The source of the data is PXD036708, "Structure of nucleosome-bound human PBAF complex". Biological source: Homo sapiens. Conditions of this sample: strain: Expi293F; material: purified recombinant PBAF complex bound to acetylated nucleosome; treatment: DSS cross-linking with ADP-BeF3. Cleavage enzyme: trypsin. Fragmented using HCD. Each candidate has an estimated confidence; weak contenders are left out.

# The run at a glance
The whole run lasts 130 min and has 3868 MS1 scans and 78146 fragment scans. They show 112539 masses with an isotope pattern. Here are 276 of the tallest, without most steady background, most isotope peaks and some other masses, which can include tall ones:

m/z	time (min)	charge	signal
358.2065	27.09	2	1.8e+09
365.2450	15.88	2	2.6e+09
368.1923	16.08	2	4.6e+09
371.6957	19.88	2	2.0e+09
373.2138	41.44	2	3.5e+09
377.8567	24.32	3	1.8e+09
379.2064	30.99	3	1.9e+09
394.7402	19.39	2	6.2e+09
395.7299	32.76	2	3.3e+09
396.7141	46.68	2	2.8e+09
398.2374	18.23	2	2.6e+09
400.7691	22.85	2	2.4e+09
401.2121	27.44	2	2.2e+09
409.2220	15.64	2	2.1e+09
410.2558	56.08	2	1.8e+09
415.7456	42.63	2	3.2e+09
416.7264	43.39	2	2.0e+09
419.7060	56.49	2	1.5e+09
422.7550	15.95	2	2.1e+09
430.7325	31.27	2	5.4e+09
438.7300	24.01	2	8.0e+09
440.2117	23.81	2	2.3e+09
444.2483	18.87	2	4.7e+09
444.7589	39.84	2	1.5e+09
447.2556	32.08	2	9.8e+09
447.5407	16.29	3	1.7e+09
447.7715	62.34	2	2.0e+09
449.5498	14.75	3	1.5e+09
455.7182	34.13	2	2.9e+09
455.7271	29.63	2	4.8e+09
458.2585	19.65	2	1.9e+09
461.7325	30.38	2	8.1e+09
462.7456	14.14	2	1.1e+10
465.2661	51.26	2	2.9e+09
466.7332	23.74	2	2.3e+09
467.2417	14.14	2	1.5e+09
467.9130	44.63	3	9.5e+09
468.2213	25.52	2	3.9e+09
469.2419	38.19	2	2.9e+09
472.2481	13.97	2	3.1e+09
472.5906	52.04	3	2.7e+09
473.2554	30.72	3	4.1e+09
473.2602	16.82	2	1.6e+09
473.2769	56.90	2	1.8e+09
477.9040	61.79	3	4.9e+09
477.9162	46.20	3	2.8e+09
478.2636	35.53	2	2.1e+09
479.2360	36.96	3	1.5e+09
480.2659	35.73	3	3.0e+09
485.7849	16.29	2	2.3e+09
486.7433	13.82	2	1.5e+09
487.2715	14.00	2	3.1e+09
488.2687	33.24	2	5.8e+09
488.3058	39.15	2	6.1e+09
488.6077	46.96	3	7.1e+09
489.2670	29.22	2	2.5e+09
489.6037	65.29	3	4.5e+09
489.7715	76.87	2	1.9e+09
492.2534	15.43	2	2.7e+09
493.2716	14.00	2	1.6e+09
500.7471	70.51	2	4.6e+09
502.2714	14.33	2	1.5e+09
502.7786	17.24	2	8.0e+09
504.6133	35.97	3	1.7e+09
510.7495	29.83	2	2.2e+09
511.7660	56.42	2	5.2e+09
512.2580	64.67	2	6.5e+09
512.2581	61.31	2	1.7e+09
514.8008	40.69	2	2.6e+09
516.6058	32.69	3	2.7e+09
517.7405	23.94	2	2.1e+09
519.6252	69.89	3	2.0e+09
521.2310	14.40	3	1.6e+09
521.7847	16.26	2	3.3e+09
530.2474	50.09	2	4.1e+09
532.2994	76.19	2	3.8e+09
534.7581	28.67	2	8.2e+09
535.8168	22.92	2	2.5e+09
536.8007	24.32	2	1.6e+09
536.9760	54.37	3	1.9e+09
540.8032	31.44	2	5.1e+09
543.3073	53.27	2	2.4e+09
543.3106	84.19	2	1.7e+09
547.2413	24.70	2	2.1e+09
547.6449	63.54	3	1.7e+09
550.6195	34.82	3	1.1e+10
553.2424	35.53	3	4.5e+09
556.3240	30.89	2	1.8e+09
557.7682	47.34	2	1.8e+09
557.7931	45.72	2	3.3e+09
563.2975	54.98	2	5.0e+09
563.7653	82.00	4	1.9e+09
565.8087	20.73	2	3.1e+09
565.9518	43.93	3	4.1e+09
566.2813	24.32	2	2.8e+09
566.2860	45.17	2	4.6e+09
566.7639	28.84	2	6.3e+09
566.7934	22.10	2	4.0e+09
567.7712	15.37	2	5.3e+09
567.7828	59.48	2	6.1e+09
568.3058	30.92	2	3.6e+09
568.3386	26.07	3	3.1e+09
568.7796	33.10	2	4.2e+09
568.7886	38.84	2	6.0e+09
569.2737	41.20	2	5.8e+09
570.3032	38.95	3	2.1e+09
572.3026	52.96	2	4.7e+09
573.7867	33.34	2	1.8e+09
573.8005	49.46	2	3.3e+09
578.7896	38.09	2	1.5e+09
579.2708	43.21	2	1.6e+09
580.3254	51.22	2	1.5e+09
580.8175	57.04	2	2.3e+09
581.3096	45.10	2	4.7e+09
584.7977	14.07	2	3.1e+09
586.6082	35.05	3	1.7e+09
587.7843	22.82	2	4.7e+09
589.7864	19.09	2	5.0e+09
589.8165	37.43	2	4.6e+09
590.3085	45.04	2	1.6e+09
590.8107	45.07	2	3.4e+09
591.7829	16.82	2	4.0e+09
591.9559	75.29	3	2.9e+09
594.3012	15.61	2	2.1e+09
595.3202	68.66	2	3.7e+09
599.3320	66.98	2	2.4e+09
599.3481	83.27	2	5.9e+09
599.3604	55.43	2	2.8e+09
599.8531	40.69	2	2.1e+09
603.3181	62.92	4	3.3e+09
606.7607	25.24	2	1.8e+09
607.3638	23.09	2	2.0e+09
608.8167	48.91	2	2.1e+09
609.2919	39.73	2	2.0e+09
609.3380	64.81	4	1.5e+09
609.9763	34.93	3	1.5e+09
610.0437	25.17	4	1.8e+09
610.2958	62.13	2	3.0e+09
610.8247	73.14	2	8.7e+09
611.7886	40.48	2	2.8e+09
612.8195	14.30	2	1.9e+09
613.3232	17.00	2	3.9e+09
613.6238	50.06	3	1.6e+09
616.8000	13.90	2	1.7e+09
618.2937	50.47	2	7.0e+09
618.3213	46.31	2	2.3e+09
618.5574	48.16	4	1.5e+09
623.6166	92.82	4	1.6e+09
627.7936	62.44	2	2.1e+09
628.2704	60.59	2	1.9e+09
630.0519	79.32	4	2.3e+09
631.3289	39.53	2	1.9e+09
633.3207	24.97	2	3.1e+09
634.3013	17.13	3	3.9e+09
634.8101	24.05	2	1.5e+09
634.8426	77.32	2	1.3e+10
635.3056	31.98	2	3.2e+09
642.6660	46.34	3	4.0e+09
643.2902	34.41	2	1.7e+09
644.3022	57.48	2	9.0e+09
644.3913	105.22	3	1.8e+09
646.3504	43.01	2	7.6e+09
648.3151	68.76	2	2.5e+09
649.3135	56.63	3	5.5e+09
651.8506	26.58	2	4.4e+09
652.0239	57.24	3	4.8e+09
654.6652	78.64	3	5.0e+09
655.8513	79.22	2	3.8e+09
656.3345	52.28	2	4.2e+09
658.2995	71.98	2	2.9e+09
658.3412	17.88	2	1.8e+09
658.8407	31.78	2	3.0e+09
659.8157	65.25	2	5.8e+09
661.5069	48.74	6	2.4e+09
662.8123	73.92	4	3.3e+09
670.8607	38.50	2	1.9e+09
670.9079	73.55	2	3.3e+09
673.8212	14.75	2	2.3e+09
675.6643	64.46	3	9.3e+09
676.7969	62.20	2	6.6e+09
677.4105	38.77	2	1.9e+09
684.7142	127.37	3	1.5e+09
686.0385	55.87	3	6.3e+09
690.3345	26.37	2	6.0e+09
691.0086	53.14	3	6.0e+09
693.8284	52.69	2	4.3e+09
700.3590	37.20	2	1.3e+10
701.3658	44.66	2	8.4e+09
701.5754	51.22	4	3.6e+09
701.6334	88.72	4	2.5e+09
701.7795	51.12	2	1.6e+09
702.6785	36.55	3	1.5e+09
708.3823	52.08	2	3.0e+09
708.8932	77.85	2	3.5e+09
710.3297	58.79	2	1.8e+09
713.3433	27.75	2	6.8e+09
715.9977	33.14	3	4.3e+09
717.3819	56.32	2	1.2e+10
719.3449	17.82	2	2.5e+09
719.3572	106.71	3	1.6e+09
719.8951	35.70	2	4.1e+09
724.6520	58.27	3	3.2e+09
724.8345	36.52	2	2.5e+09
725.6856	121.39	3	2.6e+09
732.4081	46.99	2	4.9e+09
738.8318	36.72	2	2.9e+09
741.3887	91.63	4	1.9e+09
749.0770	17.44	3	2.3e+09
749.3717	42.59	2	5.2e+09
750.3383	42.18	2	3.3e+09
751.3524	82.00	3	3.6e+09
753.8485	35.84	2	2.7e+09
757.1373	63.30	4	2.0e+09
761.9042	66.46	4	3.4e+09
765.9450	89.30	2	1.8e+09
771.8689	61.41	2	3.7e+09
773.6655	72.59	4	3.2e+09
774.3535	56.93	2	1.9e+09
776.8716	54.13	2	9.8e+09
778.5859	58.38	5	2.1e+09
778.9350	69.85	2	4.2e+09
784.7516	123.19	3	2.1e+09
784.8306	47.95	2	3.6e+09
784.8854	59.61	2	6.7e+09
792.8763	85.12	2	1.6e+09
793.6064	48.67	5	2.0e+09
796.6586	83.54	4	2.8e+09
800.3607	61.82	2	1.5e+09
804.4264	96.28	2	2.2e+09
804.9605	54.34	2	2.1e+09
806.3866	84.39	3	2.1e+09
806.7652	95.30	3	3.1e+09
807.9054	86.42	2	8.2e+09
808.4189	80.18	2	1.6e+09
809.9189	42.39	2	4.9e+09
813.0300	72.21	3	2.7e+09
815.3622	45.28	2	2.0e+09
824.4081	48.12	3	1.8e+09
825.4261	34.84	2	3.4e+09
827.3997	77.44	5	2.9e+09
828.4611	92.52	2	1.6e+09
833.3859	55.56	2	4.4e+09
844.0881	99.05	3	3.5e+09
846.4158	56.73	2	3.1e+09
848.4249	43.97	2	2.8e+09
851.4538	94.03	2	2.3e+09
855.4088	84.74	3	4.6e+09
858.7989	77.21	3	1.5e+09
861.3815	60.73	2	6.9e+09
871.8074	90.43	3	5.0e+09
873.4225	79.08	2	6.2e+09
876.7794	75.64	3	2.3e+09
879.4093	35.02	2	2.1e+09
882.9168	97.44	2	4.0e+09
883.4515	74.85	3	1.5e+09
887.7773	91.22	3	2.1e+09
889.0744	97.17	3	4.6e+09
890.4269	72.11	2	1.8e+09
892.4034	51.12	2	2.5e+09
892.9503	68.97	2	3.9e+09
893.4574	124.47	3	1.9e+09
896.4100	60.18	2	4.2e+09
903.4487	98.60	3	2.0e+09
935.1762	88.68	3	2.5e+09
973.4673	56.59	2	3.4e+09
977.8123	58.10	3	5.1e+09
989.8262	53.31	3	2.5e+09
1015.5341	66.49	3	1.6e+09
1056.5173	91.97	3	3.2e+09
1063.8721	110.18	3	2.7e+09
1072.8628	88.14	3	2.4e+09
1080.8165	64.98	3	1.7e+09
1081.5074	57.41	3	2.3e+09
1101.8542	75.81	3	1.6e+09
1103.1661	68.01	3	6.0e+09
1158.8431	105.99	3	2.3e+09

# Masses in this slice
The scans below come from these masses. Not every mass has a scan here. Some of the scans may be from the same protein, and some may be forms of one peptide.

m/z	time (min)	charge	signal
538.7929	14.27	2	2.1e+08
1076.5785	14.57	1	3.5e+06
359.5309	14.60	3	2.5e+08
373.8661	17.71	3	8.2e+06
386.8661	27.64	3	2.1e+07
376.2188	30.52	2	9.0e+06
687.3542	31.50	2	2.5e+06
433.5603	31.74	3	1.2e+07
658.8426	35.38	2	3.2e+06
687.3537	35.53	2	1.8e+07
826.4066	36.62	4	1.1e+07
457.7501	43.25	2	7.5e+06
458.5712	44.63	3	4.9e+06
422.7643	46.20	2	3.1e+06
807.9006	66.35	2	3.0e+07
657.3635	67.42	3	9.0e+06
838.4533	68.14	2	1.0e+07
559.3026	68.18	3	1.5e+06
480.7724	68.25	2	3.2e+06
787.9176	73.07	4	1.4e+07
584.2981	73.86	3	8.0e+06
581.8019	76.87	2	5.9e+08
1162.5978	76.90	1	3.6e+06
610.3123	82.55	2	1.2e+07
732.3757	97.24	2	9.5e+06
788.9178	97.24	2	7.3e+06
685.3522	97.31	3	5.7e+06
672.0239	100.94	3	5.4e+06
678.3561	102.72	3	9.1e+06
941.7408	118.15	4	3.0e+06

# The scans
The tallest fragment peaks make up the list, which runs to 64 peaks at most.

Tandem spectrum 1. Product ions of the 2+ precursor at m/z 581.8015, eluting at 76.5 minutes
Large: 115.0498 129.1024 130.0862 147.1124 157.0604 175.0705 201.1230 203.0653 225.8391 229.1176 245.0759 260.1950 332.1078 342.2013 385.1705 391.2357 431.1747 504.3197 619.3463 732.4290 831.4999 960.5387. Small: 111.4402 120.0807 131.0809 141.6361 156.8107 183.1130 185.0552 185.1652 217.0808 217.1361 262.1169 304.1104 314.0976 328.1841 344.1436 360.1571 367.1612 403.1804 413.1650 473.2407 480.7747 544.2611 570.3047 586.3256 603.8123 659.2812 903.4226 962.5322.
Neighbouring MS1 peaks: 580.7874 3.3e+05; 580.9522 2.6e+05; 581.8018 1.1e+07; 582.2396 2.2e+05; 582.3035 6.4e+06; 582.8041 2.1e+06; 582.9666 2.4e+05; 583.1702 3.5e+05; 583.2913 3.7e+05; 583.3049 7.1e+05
Plausible peptides:
- SDEVIDLMIK (0.99)
Assignments:
mz,ion
129.1024,y1-H2O
130.0862,y1-NH3
147.1124,y1
175.0705,a2
185.0552,b2-H2O
201.1230,int. EV-CO
203.0653,b2
217.0808,int. DE-CO
229.1176,int. EV
245.0759,int. DE
260.1950,y2
304.1104,a3
314.0976,b3-H2O
328.1841,int. VID
332.1078,b3
342.2013,int. EVI
344.1436,int. DEV
360.1571,int. DLM
391.2357,y3
403.1804,a4
413.1650,b4-H2O
431.1747,b4
473.2407,int. IDLM
480.7747,y8²⁺
504.3197,y4
544.2611,b5
619.3463,y5
659.2812,b6
732.4290,y6
831.4999,y7
960.5387,y8

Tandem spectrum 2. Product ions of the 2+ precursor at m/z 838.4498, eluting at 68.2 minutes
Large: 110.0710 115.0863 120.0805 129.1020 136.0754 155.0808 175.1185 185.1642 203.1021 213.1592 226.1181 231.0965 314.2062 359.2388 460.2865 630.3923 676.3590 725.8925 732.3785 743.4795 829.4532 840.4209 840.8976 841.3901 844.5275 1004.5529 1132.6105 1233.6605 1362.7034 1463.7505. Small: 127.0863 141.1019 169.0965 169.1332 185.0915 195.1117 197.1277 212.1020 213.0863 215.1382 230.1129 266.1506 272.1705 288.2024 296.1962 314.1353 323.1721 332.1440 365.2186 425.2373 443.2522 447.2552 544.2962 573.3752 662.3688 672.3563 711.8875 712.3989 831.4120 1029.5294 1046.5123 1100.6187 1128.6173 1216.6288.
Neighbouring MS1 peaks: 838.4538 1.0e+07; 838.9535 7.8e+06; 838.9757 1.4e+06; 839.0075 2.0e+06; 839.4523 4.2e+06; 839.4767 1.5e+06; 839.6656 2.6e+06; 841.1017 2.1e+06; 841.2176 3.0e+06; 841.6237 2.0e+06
Plausible peptides:
- VITETQC[+57.0215]TLGLTALR (0.99)
Assignments:
mz,ion
175.1185,y1
185.1642,a2
197.1277,int. IT-H2O
203.1021,int. TE-CO
212.1020,int. TQ-H2O
213.0863,int. TE-H2O
213.1592,b2
215.1382,int. IT
230.1129,int. TQ
231.0965,int. TE
288.2024,y2
296.1962,b3-H2O
314.1353,int. TET-H2O
314.2062,b3
332.1440,int. TET
359.2388,y3
425.2373,b4-H2O
443.2522,b4
460.2865,y4
544.2962,b5
573.3752,y5
630.3923,y6
672.3563,b6
732.3785,y13²⁺
743.4795,y7
829.4532,precursor-H2O²⁺
844.5275,y8
1004.5529,y9
1046.5123,b9
1132.6105,y10
1216.6288,b11
1233.6605,y11
1362.7034,y12
1463.7505,y13

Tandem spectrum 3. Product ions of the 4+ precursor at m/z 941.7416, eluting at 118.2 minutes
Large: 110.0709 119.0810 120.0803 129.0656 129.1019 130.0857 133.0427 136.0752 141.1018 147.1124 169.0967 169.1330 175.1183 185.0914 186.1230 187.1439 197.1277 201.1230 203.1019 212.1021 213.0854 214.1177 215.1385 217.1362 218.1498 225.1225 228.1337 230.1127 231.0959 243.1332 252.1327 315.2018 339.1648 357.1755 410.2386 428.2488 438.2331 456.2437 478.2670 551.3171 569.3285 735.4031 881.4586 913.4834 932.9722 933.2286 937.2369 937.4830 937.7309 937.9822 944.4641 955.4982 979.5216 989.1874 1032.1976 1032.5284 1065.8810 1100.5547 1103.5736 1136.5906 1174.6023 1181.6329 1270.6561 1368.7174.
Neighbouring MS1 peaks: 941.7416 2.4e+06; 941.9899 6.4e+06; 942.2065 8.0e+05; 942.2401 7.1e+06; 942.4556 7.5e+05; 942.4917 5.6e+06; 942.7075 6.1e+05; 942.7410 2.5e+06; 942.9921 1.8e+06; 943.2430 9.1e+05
Plausible peptides:
- ELNVITETQC[+57.0215]TLGLTALRSDEVIDLMIKEYPAK (0.90)
Assignments:
mz,ion
129.1019,y1-H2O
130.0857,y1-NH3
133.0427,C(cam) immonium
136.0752,Y immonium
141.1018,int. PA-CO
147.1124,y1
169.0967,int. PA
186.1230,int. NV-CO
201.1230,y2-NH3
203.1019,int. TE-CO
212.1021,int. TQ-H2O
213.0854,int. TE-H2O
214.1177,int. NV
215.1385,a2
218.1498,y2
225.1225,b2-H2O
228.1337,int. LN
230.1127,int. TQ
231.0959,int. TE
243.1332,b2
315.2018,y3
339.1648,b3-H2O
357.1755,b3
428.2488,a4
438.2331,b4-H2O
456.2437,b4
478.2670,y4
551.3171,b5-H2O
569.3285,b5
735.4031,y6
937.2369,precursor-H2O⁴⁺
937.4830,precursor-NH3⁴⁺
937.7309,precursor-NH3⁴⁺ isotope
937.9822,precursor-NH3⁴⁺ 2nd isotope
955.4982,y25³⁺
979.5216,y8
989.1874,y26³⁺
1032.1976,y27³⁺
1032.5284,y27³⁺ isotope
1065.8810,y28³⁺
1103.5736,y29³⁺
1136.5906,y30³⁺
1174.6023,y31³⁺
1181.6329,y21²⁺
1270.6561,b23-NH3²⁺
1368.7174,y24²⁺

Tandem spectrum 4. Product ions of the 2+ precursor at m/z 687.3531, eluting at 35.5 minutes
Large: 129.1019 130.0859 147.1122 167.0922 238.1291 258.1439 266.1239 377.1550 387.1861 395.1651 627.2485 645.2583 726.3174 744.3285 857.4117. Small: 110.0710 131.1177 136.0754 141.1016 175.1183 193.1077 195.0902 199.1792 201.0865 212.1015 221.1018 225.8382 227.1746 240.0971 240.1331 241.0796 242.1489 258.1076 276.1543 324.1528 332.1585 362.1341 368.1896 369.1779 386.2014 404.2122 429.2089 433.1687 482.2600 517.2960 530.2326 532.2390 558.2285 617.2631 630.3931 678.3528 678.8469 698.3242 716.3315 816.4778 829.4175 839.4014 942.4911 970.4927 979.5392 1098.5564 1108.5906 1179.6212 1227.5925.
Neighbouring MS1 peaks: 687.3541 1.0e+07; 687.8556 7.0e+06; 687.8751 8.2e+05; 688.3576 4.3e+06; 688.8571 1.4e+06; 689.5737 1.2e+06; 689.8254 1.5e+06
Plausible peptides:
- [+57.0215]-HAEYSVILQEK (0.50)
- H[+57.0215]AEYSVILQEK (0.40)
Assignments, taking the likeliest candidate:
mz,ion
110.0710,H immonium
129.1019,y1-H2O
130.0859,y1-NH3
136.0754,Y immonium
147.1122,y1
167.0922,a1
195.0902,b1
199.1792,int. IL-CO
201.0865,int. AE
227.1746,int. IL
238.1291,a2
240.0971,int. QE-H2O
242.1489,int. LQ
258.1076,int. QE
258.1439,y2-H2O
266.1239,b2
276.1543,y2
377.1550,b3-H2O
386.2014,y3-H2O
387.1861,y3-NH3
395.1651,b3
404.2122,y3
429.2089,b7²⁺
517.2960,y4
530.2326,a4
558.2285,b4
617.2631,a5
627.2485,b5-H2O
645.2583,b5
678.3528,precursor-H2O²⁺
678.8469,precursor-NH3²⁺
716.3315,a6
726.3174,b6-H2O
744.3285,b6
816.4778,y7
829.4175,a7
839.4014,b7-H2O
857.4117,b7
970.4927,b8
979.5392,y8
1098.5564,b9
1108.5906,y9
1179.6212,y10
1227.5925,b10

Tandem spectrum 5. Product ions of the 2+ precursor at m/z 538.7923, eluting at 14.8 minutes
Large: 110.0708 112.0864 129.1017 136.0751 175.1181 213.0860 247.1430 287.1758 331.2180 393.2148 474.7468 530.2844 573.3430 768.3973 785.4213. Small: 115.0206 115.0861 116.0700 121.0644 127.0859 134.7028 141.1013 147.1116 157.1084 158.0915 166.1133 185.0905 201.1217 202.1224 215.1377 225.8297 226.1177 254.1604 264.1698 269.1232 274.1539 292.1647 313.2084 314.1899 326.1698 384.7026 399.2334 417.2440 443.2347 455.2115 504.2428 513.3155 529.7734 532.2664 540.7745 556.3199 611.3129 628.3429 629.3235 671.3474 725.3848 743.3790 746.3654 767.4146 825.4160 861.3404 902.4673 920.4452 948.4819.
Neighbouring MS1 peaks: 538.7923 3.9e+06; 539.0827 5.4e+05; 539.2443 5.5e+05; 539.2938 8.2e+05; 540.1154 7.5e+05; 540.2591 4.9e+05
Plausible peptides:
- KYPDLERR (0.99)
Assignments:
mz,ion
112.0864,R-NH3 immonium
136.0751,Y immonium
157.1084,y1-H2O
158.0915,y1-NH3
175.1181,y1
185.0905,int. PD-CO
213.0860,int. PD
264.1698,a2
274.1539,b2-H2O
287.1758,y4²⁺
292.1647,b2
313.2084,y2-H2O
314.1899,y2-NH3
326.1698,int. PDL
331.2180,y2
384.7026,y6-NH3²⁺
393.2148,y6²⁺
399.2334,int. LER
443.2347,y3-NH3
455.2115,int. PDLE
474.7468,y7²⁺
504.2428,b4
530.2844,precursor-NH3²⁺
556.3199,y4-NH3
573.3430,y4
611.3129,int. PDLER
671.3474,y5-NH3
746.3654,b6
767.4146,y6-H2O
768.3973,y6-NH3
785.4213,y6
902.4673,b7
948.4819,y7

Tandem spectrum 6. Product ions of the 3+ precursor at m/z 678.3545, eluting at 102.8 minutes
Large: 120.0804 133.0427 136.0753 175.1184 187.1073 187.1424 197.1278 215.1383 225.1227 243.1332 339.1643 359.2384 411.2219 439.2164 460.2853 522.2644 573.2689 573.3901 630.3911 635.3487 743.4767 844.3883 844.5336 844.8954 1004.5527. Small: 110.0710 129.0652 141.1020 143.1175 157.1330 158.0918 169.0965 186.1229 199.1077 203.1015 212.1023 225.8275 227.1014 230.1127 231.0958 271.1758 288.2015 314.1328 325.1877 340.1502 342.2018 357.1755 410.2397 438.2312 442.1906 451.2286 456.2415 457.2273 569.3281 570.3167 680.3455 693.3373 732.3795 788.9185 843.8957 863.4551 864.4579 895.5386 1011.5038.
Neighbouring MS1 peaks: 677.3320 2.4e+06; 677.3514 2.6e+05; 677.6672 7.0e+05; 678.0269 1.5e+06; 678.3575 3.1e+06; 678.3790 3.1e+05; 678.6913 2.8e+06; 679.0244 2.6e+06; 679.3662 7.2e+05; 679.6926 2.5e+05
Plausible peptides:
- ELNVITETQ[+0.9840]C[+57.0215]TLGLTALR (0.20)
- ELN[+0.9840]VITETQC[+57.0215]TLGLTALR (0.20)
- ELNVITETQC[+57.0215]TLGLTALR with an M+1 precursor (0.10)
- other (0.50)
Assignments, taking the likeliest candidate:
mz,ion
133.0427,C(cam) immonium
158.0918,y1-NH3
175.1184,y1
203.1015,int. TE-CO
215.1383,a2
225.1227,b2-H2O
231.0958,int. TE
243.1332,b2
271.1758,y2-NH3
288.2015,y2
339.1643,b3-H2O
340.1502,b3-NH3
357.1755,b3
359.2384,y3
438.2312,b4-H2O
439.2164,b4-NH3
456.2415,b4
460.2853,y4
569.3281,b5
630.3911,y6
743.4767,y7
1004.5527,y9
1011.5038,b9-H2O

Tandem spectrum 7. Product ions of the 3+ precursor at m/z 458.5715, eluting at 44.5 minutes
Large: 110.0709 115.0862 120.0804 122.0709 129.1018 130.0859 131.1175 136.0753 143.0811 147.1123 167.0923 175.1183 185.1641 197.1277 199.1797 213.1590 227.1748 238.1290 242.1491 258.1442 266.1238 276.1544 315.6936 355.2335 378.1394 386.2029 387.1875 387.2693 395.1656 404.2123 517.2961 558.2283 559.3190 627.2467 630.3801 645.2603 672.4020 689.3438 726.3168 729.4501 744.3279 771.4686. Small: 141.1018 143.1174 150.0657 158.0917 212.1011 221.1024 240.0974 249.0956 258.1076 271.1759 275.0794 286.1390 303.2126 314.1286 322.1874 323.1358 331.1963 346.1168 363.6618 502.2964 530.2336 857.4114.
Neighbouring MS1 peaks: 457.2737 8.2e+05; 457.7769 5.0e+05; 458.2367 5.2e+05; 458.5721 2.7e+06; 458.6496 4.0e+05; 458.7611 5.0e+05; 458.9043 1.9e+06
Plausible peptides:
- H[+57.0215]AEYSVILQEK (0.45)
- [+57.0215]-HAEYSVILQEK (0.25)
- other (0.30)
Assignments, taking the likeliest candidate:
mz,ion
110.0709,H immonium
129.1018,y1-H2O
130.0859,y1-NH3
136.0753,Y immonium
147.1123,y1
167.0923,a1
185.1641,int. VI-CO
199.1797,int. IL-CO
213.1590,int. VI
227.1748,int. IL
238.1290,a2
240.0974,int. QE-H2O
242.1491,int. LQ
258.1076,int. QE
258.1442,y2-H2O
266.1238,b2
276.1544,y2
314.1286,b5-H2O²⁺
315.6936,y5²⁺
323.1358,b5²⁺
355.2335,int. ILQ
363.6618,b6-H2O²⁺
386.2029,y3-H2O
387.1875,y3-NH3
395.1656,b3
404.2123,y3
517.2961,y4
530.2336,a4
558.2283,b4
627.2467,b5-H2O
630.3801,y5
645.2603,b5
726.3168,b6-H2O
729.4501,y6
744.3279,b6
857.4114,b7

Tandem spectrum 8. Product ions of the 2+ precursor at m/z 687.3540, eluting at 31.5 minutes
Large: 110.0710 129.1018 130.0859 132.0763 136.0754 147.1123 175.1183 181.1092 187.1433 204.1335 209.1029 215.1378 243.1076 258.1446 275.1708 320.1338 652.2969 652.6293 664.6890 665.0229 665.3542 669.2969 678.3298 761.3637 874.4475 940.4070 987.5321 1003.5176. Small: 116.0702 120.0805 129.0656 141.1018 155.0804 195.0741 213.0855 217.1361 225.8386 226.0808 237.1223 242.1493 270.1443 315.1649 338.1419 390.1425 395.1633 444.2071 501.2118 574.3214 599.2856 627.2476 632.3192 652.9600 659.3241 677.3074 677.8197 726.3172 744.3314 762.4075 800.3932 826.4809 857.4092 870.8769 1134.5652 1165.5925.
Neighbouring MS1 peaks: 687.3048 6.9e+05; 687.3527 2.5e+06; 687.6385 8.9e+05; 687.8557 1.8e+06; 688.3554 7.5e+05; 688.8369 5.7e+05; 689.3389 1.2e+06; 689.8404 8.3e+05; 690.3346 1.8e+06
Plausible peptides:
- HAEYSVILQE[+57.0215]K (0.70)
- other (0.30)
Assignments:
mz,ion
110.0710,H immonium
129.1018,y1-H2O
130.0859,y1-NH3
136.0754,Y immonium
147.1123,y1
181.1092,a2
209.1029,b2
315.1649,y2-H2O
320.1338,b3-H2O
338.1419,b3
444.2071,y3-NH3
501.2118,b4
574.3214,y4
669.2969,b6-H2O
800.3932,b7
1165.5925,y9

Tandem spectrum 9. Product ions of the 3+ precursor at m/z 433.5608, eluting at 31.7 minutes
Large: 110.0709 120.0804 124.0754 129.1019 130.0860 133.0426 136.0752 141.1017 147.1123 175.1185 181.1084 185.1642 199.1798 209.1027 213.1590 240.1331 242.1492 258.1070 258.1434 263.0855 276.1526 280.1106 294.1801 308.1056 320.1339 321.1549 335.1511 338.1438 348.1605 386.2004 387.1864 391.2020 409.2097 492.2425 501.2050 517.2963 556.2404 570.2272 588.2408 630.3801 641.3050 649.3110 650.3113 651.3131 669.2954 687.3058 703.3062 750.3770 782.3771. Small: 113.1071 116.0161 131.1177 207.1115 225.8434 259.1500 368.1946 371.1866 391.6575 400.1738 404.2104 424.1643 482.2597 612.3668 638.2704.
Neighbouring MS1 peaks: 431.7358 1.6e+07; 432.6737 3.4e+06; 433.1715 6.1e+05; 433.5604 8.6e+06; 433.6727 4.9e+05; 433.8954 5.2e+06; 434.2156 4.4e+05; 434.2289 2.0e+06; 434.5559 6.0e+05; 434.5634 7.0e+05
Plausible peptides:
- HAEYS[-18.0106]VILQEK (0.60)
- other (0.40)
Assignments:
mz,ion
110.0709,H immonium
129.1019,y1-H2O
130.0860,y1-NH3
136.0752,Y immonium
147.1123,y1
181.1084,a2
185.1642,int. VI-CO
209.1027,b2
213.1590,int. VI
242.1492,int. LQ
258.1070,int. QE
258.1434,y2-H2O
259.1500,y4²⁺
276.1526,y2
320.1339,b3-H2O
335.1511,b6²⁺
338.1438,b3
386.2004,y3-H2O
387.1864,y3-NH3
404.2104,y3
501.2050,b4
517.2963,y4
570.2272,b5
612.3668,y5-H2O
630.3801,y5
641.3050,a6
669.2954,b6
782.3771,b7

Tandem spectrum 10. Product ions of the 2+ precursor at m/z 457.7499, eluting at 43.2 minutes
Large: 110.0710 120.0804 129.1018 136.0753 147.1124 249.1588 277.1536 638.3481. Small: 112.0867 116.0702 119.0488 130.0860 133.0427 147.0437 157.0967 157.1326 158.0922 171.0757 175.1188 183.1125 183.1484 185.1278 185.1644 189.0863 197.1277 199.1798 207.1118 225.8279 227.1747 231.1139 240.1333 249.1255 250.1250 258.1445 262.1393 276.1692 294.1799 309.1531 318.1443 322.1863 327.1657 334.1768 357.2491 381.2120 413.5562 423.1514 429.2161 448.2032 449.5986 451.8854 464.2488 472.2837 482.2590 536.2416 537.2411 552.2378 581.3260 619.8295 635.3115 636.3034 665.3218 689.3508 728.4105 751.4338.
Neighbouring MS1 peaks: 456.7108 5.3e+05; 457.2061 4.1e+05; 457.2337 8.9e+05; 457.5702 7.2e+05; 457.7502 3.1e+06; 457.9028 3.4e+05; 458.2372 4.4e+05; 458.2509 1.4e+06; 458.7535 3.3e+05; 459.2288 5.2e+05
Plausible peptides:
- YLGVTSFK (0.99)
Assignments:
mz,ion
120.0804,F immonium
129.1018,y1-H2O
130.0860,y1-NH3
136.0753,Y immonium
147.1124,y1
157.0967,int. GV
171.0757,int. TS-H2O
189.0863,int. TS
240.1333,int. GVT-H2O
249.1588,a2
258.1445,int. GVT
276.1692,y2-H2O
277.1536,b2
294.1799,y2
334.1768,b3
381.2120,y3
464.2488,y4-H2O
482.2590,y4
581.3260,y5
638.3481,y6
751.4338,y7

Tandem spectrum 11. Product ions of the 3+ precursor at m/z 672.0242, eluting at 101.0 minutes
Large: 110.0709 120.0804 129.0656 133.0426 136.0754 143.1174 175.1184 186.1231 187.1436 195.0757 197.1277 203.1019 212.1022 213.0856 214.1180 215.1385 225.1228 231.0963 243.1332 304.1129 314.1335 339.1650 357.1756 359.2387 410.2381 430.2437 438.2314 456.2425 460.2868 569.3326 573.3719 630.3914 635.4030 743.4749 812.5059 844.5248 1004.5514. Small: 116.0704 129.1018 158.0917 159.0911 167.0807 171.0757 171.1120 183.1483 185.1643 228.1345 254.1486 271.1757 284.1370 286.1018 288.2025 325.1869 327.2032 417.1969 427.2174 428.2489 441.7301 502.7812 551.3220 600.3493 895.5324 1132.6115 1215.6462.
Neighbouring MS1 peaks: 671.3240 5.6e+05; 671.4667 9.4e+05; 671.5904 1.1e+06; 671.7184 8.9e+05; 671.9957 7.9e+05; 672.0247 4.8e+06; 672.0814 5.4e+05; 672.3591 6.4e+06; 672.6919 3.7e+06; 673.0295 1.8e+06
Compared with scan 2, this peptide measures about 338.17 Da heavier. The peaks in common include scan 2's y3, y4, y5, y6, y7, y8, y9 and y10.
Plausible peptides:
- ELNVITET[-18.0106]QC[+57.0215]TLGLTALR (0.70)
- ELNVIT[-18.0106]ETQC[+57.0215]TLGLTALR (0.15)
- ELNVITE[-18.0106]TQC[+57.0215]TLGLTALR (0.05)
Assignments, taking the likeliest candidate:
mz,ion
133.0426,C(cam) immonium
143.1174,int. LG-CO
158.0917,y1-NH3
171.1120,int. LG
175.1184,y1
186.1231,int. NV-CO
195.0757,int. ET[-18.0106]-H2O
203.1019,int. TE-CO
212.1022,int. T[-18.0106]Q
213.0856,int. ET[-18.0106]
214.1180,int. NV
215.1385,a2
225.1228,b2-H2O
228.1345,int. LN
231.0963,int. TE
243.1332,b2
271.1757,y2-NH3
288.2025,y2
314.1335,int. TET[-18.0106]
327.2032,int. LNV
339.1650,b3-H2O
357.1756,b3
359.2387,y3
427.2174,int. ITET[-18.0106]
428.2489,a4
438.2314,b4-H2O
456.2425,b4
460.2868,y4
502.7812,y9²⁺
551.3220,b5-H2O
569.3326,b5
573.3719,y5
630.3914,y6
743.4749,y7
844.5248,y8
1004.5514,y9
1132.6115,y10
1215.6462,y11

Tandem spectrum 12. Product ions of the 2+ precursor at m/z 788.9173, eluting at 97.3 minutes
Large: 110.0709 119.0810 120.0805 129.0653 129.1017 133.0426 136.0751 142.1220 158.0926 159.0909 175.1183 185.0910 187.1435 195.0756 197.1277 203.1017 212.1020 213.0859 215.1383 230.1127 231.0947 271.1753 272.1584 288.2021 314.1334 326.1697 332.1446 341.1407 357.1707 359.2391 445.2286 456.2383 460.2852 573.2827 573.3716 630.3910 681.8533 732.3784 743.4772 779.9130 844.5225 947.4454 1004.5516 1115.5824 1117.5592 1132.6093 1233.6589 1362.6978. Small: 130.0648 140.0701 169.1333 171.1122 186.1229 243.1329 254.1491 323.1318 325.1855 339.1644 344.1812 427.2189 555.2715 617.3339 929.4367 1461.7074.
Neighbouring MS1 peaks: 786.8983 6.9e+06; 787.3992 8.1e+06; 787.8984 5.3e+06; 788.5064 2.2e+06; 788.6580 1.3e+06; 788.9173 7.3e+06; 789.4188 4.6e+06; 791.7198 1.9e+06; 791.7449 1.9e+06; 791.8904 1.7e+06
Against scan 2, this peptide measures about 99.07 Da lighter. The peaks in common include that scan's y6, y7, y8, y9, y10, y11, y12 and y13²⁺. Moved by the same mass: scan 2's b3 to 215.1383 (b2 here), b4 to 344.1812 (b3 here), b5 to 445.2286 (b4 here), b6 to 573.2827 (b5 here), b9 to 947.4454 (b8 here).
Plausible peptides:
- ITETQC[+57.0215]TLGLTALR (0.99)
Assignments:
mz,ion
133.0426,C(cam) immonium
158.0926,y1-NH3
171.1122,int. LG
175.1183,y1
187.1435,a2
197.1277,b2-H2O
203.1017,int. TE-CO
212.1020,int. TQ-H2O
213.0859,int. TE-H2O
215.1383,b2
230.1127,int. TQ
231.0947,int. TE
254.1491,int. TLG-H2O
271.1753,y2-NH3
272.1584,int. TLG
288.2021,y2
314.1334,int. TET-H2O
326.1697,b3-H2O
332.1446,int. TET
344.1812,b3
359.2391,y3
427.2189,b4-H2O
445.2286,b4
460.2852,y4
555.2715,b5-H2O
573.2827,b5
573.3716,y5
617.3339,y11²⁺
630.3910,y6
681.8533,y12²⁺
732.3784,y13²⁺
743.4772,y7
779.9130,precursor-H2O²⁺
844.5225,y8
929.4367,b8-H2O
947.4454,b8
1004.5516,y9
1115.5824,y10-NH3
1117.5592,b10
1132.6093,y10
1233.6589,y11
1362.6978,y12

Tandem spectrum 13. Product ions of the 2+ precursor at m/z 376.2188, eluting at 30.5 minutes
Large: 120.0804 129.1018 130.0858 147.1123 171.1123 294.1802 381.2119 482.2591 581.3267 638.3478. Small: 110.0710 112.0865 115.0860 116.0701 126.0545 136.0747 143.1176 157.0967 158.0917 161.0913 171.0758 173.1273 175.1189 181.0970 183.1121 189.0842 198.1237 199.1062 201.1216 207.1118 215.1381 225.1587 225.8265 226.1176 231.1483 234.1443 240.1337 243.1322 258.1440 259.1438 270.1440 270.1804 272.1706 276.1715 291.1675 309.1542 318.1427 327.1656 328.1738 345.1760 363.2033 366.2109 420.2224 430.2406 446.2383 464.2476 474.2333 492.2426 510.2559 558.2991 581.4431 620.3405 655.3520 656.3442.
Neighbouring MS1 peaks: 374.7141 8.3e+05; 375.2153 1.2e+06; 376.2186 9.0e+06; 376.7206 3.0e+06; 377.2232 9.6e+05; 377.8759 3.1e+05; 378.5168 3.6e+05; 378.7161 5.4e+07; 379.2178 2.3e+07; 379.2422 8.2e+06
Against scan 10, the neutral mass is about 163.06 Da lighter. Recurring here: scan 10's y1, y2, y3, y4, y5 and y6. Moved by the same mass: that scan's b3 to 171.1123 (b2 here).
Plausible peptides:
- LGVTSFK (0.99)
Assignments:
mz,ion
120.0804,F immonium
129.1018,y1-H2O
130.0858,y1-NH3
143.1176,a2
147.1123,y1
157.0967,int. GV
161.0913,int. TS-CO
171.0758,int. TS-H2O
171.1123,b2
173.1273,int. VT-CO
183.1121,int. VT-H2O
189.0842,int. TS
201.1216,int. VT
240.1337,int. GVT-H2O
258.1440,int. GVT
270.1804,b3
276.1715,y2-H2O
291.1675,y5²⁺
294.1802,y2
345.1760,int. GVTS
363.2033,y3-H2O
381.2119,y3
464.2476,y4-H2O
482.2591,y4
581.3267,y5
620.3405,y6-H2O
638.3478,y6

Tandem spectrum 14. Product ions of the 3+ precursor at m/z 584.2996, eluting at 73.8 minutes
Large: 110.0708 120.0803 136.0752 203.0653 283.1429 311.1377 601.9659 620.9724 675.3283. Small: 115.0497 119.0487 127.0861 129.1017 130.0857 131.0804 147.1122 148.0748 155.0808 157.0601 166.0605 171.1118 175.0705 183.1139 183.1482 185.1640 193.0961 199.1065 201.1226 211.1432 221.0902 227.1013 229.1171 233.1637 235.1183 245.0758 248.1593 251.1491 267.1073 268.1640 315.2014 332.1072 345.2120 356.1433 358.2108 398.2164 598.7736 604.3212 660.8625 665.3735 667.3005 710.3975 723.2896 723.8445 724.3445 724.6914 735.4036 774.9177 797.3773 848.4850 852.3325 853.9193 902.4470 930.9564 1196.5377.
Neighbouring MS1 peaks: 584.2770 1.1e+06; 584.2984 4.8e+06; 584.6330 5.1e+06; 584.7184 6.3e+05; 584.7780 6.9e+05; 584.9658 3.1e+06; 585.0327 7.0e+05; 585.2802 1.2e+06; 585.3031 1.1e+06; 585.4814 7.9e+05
Relative to scan 1, the neutral mass is about 588.29 Da heavier. Shared peaks include scan 1's b2, b3 and y1. Moved by the same mass, divided by the ion's charge: that scan's y2 to 848.4850 (y7 here), y8²⁺ to 774.9177 (y13²⁺ here).
Plausible peptides:
- SDEVIDLMIKEYPAK (0.99)
Assignments:
mz,ion
129.1017,y1-H2O
130.0857,y1-NH3
136.0752,Y immonium
147.1122,y1
175.0705,a2
201.1226,y2-NH3
203.0653,b2
315.2014,y3
332.1072,b3
604.3212,y10²⁺
660.8625,y11²⁺
710.3975,y12²⁺
735.4036,y6
774.9177,y13²⁺
848.4850,y7

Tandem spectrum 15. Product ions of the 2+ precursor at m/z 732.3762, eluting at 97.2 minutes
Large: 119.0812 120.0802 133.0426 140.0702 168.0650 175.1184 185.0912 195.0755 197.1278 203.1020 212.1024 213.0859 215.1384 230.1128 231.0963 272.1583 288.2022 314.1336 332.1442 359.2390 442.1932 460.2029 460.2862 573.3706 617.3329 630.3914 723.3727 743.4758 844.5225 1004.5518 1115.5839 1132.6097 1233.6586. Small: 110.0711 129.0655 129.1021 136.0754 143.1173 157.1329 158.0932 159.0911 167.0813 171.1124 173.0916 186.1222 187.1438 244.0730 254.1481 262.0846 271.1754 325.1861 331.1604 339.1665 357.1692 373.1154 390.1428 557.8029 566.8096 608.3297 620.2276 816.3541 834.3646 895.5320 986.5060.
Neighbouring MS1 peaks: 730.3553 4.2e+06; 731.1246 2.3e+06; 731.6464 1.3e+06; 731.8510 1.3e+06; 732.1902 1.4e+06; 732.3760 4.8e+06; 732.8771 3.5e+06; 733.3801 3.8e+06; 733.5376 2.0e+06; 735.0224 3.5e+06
Relative to scan 12, the neutral mass is about 113.08 Da lighter. The two peak together, so the shorter may have broken off the longer in the ion source. The peaks in common include scan 12's y5, y6, y7, y8, y9, y10, y11 and y11²⁺. Shifted by that mass: scan 12's b3 to 231.0963 (b2 here), b4 to 332.1442 (b3 here), b5 to 460.2029 (b4 here), b8 to 834.3646 (b7 here).
Plausible peptides:
- TETQC[+57.0215]TLGLTALR (0.99)
Assignments:
mz,ion
133.0426,C(cam) immonium
143.1173,int. LG-CO
158.0932,y1-NH3
171.1124,int. LG
173.0916,int. TA
175.1184,y1
187.1438,int. TL-CO
197.1278,int. TL-H2O
203.1020,a2
212.1024,int. TQ-H2O
213.0859,b2-H2O
215.1384,int. TL
230.1128,int. TQ
231.0963,b2
244.0730,int. C[+57.0215]T-H2O
254.1481,int. TLG-H2O
262.0846,int. C[+57.0215]T
271.1754,y2-NH3
272.1583,int. TLG
288.2022,y2
314.1336,b3-H2O
332.1442,b3
359.2390,y3
390.1428,int. TQC[+57.0215]
442.1932,b4-H2O
460.2029,b4
460.2862,y4
557.8029,y10-H2O²⁺
566.8096,y10²⁺
573.3706,y5
608.3297,y11-H2O²⁺
617.3329,y11²⁺
620.2276,b5
630.3914,y6
723.3727,precursor-H2O²⁺
743.4758,y7
816.3541,b7-H2O
834.3646,b7
844.5225,y8
1004.5518,y9
1115.5839,y10-NH3
1132.6097,y10
1233.6586,y11

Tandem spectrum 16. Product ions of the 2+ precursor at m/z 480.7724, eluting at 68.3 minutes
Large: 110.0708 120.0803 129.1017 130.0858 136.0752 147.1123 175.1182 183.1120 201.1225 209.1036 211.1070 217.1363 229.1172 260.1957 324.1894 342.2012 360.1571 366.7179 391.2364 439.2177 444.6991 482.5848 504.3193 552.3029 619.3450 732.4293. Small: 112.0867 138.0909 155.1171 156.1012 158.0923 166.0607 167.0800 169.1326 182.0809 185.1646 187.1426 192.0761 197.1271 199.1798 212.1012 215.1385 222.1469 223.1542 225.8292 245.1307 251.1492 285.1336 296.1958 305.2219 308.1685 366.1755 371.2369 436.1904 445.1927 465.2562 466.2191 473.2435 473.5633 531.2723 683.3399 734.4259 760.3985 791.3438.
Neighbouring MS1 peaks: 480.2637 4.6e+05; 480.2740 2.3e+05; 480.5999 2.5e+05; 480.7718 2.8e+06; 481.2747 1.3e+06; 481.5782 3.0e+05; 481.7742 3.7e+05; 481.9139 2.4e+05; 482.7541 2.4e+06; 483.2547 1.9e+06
Compared with scan 1, the neutral mass is about 202.06 Da lighter. Shared peaks include scan 1's y1, y2, y3, y4, y5 and y6. Moved by the same mass: scan 1's b4 to 229.1172 (b2 here), b5 to 342.2012 (b3 here).
Plausible peptides:
- EVIDLMIK (0.99)
Assignments:
mz,ion
129.1017,y1-H2O
130.0858,y1-NH3
147.1123,y1
201.1225,a2
211.1070,b2-H2O
217.1363,int. LM-CO
229.1172,b2
245.1307,int. LM
260.1957,y2
324.1894,b3-H2O
342.2012,b3
360.1571,int. DLM
366.7179,y6²⁺
391.2364,y3
439.2177,b4-H2O
473.2435,int. IDLM
504.3193,y4
552.3029,b5-H2O
619.3450,y5
683.3399,b6-H2O
732.4293,y6

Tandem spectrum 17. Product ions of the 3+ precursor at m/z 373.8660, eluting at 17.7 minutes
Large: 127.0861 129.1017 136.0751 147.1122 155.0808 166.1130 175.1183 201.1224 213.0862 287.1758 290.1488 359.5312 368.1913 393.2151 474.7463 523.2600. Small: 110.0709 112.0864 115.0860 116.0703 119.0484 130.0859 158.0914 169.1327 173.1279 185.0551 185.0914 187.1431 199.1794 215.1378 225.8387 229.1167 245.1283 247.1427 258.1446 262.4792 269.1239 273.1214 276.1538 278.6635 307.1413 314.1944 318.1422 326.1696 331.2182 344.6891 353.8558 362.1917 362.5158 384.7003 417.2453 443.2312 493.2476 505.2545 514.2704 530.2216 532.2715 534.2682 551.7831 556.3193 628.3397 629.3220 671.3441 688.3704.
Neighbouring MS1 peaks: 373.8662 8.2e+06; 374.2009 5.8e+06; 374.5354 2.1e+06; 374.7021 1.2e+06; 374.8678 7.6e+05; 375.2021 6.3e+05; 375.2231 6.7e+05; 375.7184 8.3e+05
Against scan 5, this peptide measures about 43.01 Da heavier. Recurring here: that scan's y1, y2, y4²⁺, y6²⁺ and y7²⁺.
Plausible peptides:
- K[+43.0058]YPDLERR (0.75)
- [+43.0058]-KYPDLERR (0.15)
Assignments, taking the likeliest candidate:
mz,ion
112.0864,R-NH3 immonium
136.0751,Y immonium
158.0914,y1-NH3
166.1130,y2²⁺
175.1183,y1
185.0914,int. PD-CO
201.1224,int. DL-CO
213.0862,int. PD
229.1167,int. DL
262.4792,y6³⁺
278.6635,y4-NH3²⁺
287.1758,y4²⁺
314.1944,y2-NH3
318.1422,b2-NH3
326.1696,int. PDL
331.2182,y2
344.6891,y5²⁺
368.1913,precursor-NH3³⁺
384.7003,y6-NH3²⁺
393.2151,y6²⁺
443.2312,y3-NH3
474.7463,y7²⁺
530.2216,b4-NH3
556.3193,y4-NH3
671.3441,y5-NH3
688.3704,y5

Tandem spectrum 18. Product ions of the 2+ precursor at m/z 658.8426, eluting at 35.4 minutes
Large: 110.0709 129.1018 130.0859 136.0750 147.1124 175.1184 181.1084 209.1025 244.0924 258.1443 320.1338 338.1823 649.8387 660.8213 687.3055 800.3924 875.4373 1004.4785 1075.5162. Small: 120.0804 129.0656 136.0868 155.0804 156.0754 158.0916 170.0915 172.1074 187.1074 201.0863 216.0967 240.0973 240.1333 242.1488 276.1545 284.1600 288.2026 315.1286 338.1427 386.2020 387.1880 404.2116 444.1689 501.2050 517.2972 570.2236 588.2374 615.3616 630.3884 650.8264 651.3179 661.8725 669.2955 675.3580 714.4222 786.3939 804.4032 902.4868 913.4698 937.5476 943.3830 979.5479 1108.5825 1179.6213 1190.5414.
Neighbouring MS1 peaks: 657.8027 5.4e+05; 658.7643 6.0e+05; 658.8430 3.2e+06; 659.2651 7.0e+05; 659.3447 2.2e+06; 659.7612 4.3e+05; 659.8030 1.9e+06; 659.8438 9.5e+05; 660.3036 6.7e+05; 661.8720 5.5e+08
Plausible peptides:
- HAEYSVILQEK (0.99)
Assignments:
mz,ion
110.0709,H immonium
129.1018,y1-H2O
130.0859,y1-NH3
136.0750,Y immonium
147.1124,y1
181.1084,a2
187.1074,int. SV
201.0863,int. AE
209.1025,b2
242.1488,int. LQ
258.1443,y2-H2O
276.1545,y2
320.1338,b3-H2O
338.1427,b3
386.2020,y3-H2O
387.1880,y3-NH3
404.2116,y3
501.2050,b4
517.2972,y4
570.2236,b5-H2O
588.2374,b5
630.3884,y5
649.8387,precursor-H2O²⁺
669.2955,b6-H2O
687.3055,b6
800.3924,b7
913.4698,b8
979.5479,y8
1108.5825,y9
1179.6213,y10

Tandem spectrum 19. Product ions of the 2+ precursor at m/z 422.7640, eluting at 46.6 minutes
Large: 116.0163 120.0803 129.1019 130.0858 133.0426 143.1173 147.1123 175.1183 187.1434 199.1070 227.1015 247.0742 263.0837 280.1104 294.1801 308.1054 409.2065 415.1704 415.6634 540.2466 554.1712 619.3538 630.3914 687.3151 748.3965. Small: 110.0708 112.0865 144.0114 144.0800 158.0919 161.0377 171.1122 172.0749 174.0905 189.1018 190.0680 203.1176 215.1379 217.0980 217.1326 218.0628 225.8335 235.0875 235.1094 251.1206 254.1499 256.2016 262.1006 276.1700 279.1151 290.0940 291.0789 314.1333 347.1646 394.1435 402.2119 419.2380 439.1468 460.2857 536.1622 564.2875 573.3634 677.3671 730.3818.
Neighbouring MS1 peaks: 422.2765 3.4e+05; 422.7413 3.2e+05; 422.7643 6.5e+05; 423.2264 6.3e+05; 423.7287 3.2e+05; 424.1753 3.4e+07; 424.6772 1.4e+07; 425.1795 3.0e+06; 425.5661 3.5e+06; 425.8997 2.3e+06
Against scan 15, this peptide measures about 619.22 Da lighter. Shared peaks include that scan's y1, y4, y5 and y6. Moved by the same mass: that scan's b7 to 215.1379 (b2 here).
Plausible peptides:
- TLGLTALR (0.65)
- other (0.35)
Assignments:
mz,ion
112.0865,R-NH3 immonium
158.0919,y1-NH3
175.1183,y1
187.1434,a2
215.1379,b2
254.1499,b3-H2O
460.2857,y4
573.3634,y5
630.3914,y6

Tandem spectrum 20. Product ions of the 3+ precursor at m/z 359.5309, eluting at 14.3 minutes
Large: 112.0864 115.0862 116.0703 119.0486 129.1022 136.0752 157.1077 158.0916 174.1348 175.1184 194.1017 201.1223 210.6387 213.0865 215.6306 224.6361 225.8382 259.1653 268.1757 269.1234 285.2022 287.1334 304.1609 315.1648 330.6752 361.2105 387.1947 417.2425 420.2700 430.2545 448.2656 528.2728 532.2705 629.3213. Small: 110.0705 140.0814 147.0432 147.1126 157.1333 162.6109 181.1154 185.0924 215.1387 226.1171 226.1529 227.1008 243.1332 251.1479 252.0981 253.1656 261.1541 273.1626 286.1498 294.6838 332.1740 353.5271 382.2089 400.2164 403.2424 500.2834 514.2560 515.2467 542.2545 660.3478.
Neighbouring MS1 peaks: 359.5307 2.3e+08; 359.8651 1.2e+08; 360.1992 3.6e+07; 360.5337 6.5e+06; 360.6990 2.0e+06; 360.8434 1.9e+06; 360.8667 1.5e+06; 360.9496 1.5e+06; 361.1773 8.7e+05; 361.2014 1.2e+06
Plausible peptides:
- RKYPDLER (0.99)
Assignments:
mz,ion
112.0864,R-NH3 immonium
136.0752,Y immonium
157.1077,y1-H2O
158.0916,y1-NH3
175.1184,y1
185.0924,int. PD-CO
213.0865,int. PD
215.1387,int. LE-CO
215.6306,b3-H2O²⁺
224.6361,b3²⁺
243.1332,int. LE
268.1757,b2-NH3
273.1626,b4²⁺
285.2022,b2
286.1498,y2-H2O
287.1334,y2-NH3
304.1609,y2
315.1648,y5²⁺
330.6752,b5²⁺
353.5271,precursor-H2O³⁺
400.2164,y3-NH3
417.2425,y3
420.2700,a3
430.2545,b3-H2O
448.2656,b3
514.2560,y4-H2O
515.2467,y4-NH3
532.2705,y4
629.3213,y5
660.3478,b5

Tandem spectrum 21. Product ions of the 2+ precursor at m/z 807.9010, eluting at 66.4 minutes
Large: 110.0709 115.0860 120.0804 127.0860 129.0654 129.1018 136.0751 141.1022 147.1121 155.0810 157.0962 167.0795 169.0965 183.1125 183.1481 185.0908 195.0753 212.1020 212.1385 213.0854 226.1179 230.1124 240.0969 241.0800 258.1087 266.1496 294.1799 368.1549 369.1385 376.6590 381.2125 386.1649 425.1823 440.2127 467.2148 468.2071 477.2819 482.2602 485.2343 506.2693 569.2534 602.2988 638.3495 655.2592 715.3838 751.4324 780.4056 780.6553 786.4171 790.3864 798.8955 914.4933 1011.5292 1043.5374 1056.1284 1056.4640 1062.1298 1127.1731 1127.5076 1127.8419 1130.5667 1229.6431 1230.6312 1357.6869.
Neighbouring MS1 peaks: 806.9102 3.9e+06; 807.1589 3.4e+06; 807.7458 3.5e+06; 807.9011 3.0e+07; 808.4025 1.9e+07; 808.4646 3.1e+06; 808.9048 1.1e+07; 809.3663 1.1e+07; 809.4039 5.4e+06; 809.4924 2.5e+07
Compared with scan 10, this peptide measures about 700.30 Da heavier. Recurring here: scan 10's y1, y2, y3, y4, y6 and y7.
Plausible peptides:
- QEQVSEYLGVTSFK (0.99)
Assignments:
mz,ion
120.0804,F immonium
129.1018,y1-H2O
136.0751,Y immonium
147.1121,y1
157.0962,int. GV
230.1124,a2
240.0969,b2-H2O
241.0800,b2-NH3
258.1087,b2
294.1799,y2
368.1549,b3-H2O
369.1385,b3-NH3
381.2125,y3
386.1649,b3
468.2071,b4-NH3
482.2602,y4
485.2343,b4
638.3495,y6
751.4324,y7
798.8955,precursor-H2O²⁺
914.4933,y8
1043.5374,y9
1130.5667,y10
1229.6431,y11
1357.6869,y12

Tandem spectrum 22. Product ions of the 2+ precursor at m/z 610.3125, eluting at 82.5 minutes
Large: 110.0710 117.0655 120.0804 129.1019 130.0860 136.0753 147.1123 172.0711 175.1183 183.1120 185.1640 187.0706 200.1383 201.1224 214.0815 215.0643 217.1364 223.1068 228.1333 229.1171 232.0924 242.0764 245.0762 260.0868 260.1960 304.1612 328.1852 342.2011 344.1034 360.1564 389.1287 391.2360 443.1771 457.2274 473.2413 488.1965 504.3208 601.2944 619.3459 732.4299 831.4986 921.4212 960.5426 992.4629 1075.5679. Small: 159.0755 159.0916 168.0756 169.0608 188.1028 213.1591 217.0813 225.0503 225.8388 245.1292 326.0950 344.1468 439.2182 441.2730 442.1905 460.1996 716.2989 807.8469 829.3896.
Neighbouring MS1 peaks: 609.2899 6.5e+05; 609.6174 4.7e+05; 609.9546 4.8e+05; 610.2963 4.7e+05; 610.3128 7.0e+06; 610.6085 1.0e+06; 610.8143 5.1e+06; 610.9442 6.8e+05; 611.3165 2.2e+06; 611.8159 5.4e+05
Relative to scan 1, this peptide measures about 57.02 Da heavier. The peaks in common include that scan's y1, y2, y3, y4, y5, y6, y7 and y8. Moved by the same mass: that scan's b2 to 260.0868, b3 to 389.1287, b4 to 488.1965.
Plausible peptides:
- [+57.0215]-SDEVIDLMIK (0.90)
Assignments:
mz,ion
117.0655,a1
129.1019,y1-H2O
130.0860,y1-NH3
147.1123,y1
185.1640,int. VI-CO
201.1224,int. EV-CO
213.1591,int. VI
217.0813,int. DE-CO
217.1364,int. LM-CO
229.1171,int. EV
232.0924,a2
242.0764,b2-H2O
245.0762,int. DE
245.1292,int. LM
260.0868,b2
260.1960,y2
328.1852,int. VID
342.2011,int. EVI
344.1468,int. DEV
360.1564,int. DLM
389.1287,b3
391.2360,y3
457.2274,int. DEVI
460.1996,a4
473.2413,int. IDLM
488.1965,b4
504.3208,y4
619.3459,y5
732.4299,y6
829.3896,b7
831.4986,y7
960.5426,y8
1075.5679,y9

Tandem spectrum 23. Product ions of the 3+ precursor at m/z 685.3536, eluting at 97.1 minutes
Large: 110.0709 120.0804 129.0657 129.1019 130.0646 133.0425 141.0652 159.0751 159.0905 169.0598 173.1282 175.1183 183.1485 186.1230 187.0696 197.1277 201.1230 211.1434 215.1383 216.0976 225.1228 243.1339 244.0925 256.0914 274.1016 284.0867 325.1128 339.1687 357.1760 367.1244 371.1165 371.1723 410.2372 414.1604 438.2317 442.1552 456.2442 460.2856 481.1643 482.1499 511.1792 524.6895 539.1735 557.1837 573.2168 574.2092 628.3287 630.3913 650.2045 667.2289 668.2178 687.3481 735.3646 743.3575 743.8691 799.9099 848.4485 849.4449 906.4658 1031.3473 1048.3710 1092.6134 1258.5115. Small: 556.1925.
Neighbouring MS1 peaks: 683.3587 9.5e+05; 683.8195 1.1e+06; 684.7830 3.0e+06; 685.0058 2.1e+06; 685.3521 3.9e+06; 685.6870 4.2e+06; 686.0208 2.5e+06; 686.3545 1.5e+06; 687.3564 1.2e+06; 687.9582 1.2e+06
Plausible peptides:
- ELNVITETQC[+57.0215]TLGLTALR with a sodium ion in place of a proton (+21.982 Da) (unlocalised) (0.40)
- other (0.60)
Assignments:
mz,ion
133.0425,C(cam) immonium
175.1183,y1
215.1383,a2
225.1228,b2-H2O
243.1339,b2
339.1687,b3-H2O
357.1760,b3
438.2317,b4-H2O
456.2442,b4
460.2856,y4
630.3913,y6
799.9099,y14²⁺
849.4449,y15²⁺
906.4658,y16²⁺

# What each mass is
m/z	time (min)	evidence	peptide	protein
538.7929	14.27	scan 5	KYPDLERR	PHF10
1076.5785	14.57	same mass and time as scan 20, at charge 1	RKYPDLER	PHF10
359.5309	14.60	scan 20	RKYPDLER	PHF10
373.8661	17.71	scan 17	K[+43.0058]YPDLERR (site uncertain)	PHF10
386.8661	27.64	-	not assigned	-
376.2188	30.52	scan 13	LGVTSFK	PHF10
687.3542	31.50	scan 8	HAEYSVILQE[+57.0215]K (uncertain)	PHF10, if the peptide is right
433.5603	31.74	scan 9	HAEYS[-18.0106]VILQEK (uncertain)	PHF10, if the peptide is right
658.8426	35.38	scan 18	HAEYSVILQEK	PHF10
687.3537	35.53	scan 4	[+57.0215]-HAEYSVILQEK (site uncertain)	PHF10
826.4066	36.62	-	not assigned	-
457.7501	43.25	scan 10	YLGVTSFK	PHF10
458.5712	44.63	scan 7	H[+57.0215]AEYSVILQEK (only a guess)	PHF10, if the peptide is right
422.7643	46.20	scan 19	TLGLTALR (uncertain)	PHF10, if the peptide is right
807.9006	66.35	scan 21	QEQVSEYLGVTSFK	PHF10
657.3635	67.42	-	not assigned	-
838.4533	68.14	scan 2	VITETQC[+57.0215]TLGLTALR	PHF10
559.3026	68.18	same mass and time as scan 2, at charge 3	VITETQC[+57.0215]TLGLTALR	PHF10
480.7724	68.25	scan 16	EVIDLMIK	PHF10
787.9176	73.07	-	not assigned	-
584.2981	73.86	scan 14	SDEVIDLMIKEYPAK	PHF10
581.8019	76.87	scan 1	SDEVIDLMIK	PHF10
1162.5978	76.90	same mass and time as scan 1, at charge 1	SDEVIDLMIK	PHF10
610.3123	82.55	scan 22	[+57.0215]-SDEVIDLMIK	PHF10
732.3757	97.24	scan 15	TETQC[+57.0215]TLGLTALR	PHF10
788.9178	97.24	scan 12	ITETQC[+57.0215]TLGLTALR	PHF10
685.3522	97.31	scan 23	ELNVITETQC[+57.0215]TLGLTALR, carrying a sodium ion in place of a proton (+21.982 Da) at an undetermined site (only a guess)	PHF10, if the peptide is right
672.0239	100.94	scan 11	ELNVITET[-18.0106]QC[+57.0215]TLGLTALR (site uncertain)	PHF10
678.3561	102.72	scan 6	ELNVITETQ[+0.9840]C[+57.0215]TLGLTALR (only a guess)	PHF10, if the peptide is right
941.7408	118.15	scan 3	ELNVITETQC[+57.0215]TLGLTALRSDEVIDLMIKEYPAK	PHF10

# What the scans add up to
- Scans 1, 2, 3, 4, 5, 10, 11, 12, 13, 14, 15, 16, 17, 18, 20, 21 and 22: 14 peptides of PHD finger protein 10 (PHF10, Q8WUB8). These scans cover residues 91-113 and 125-168 of its 498 residues. Scans 6, 7, 8, 9, 19 and 23 may belong here too.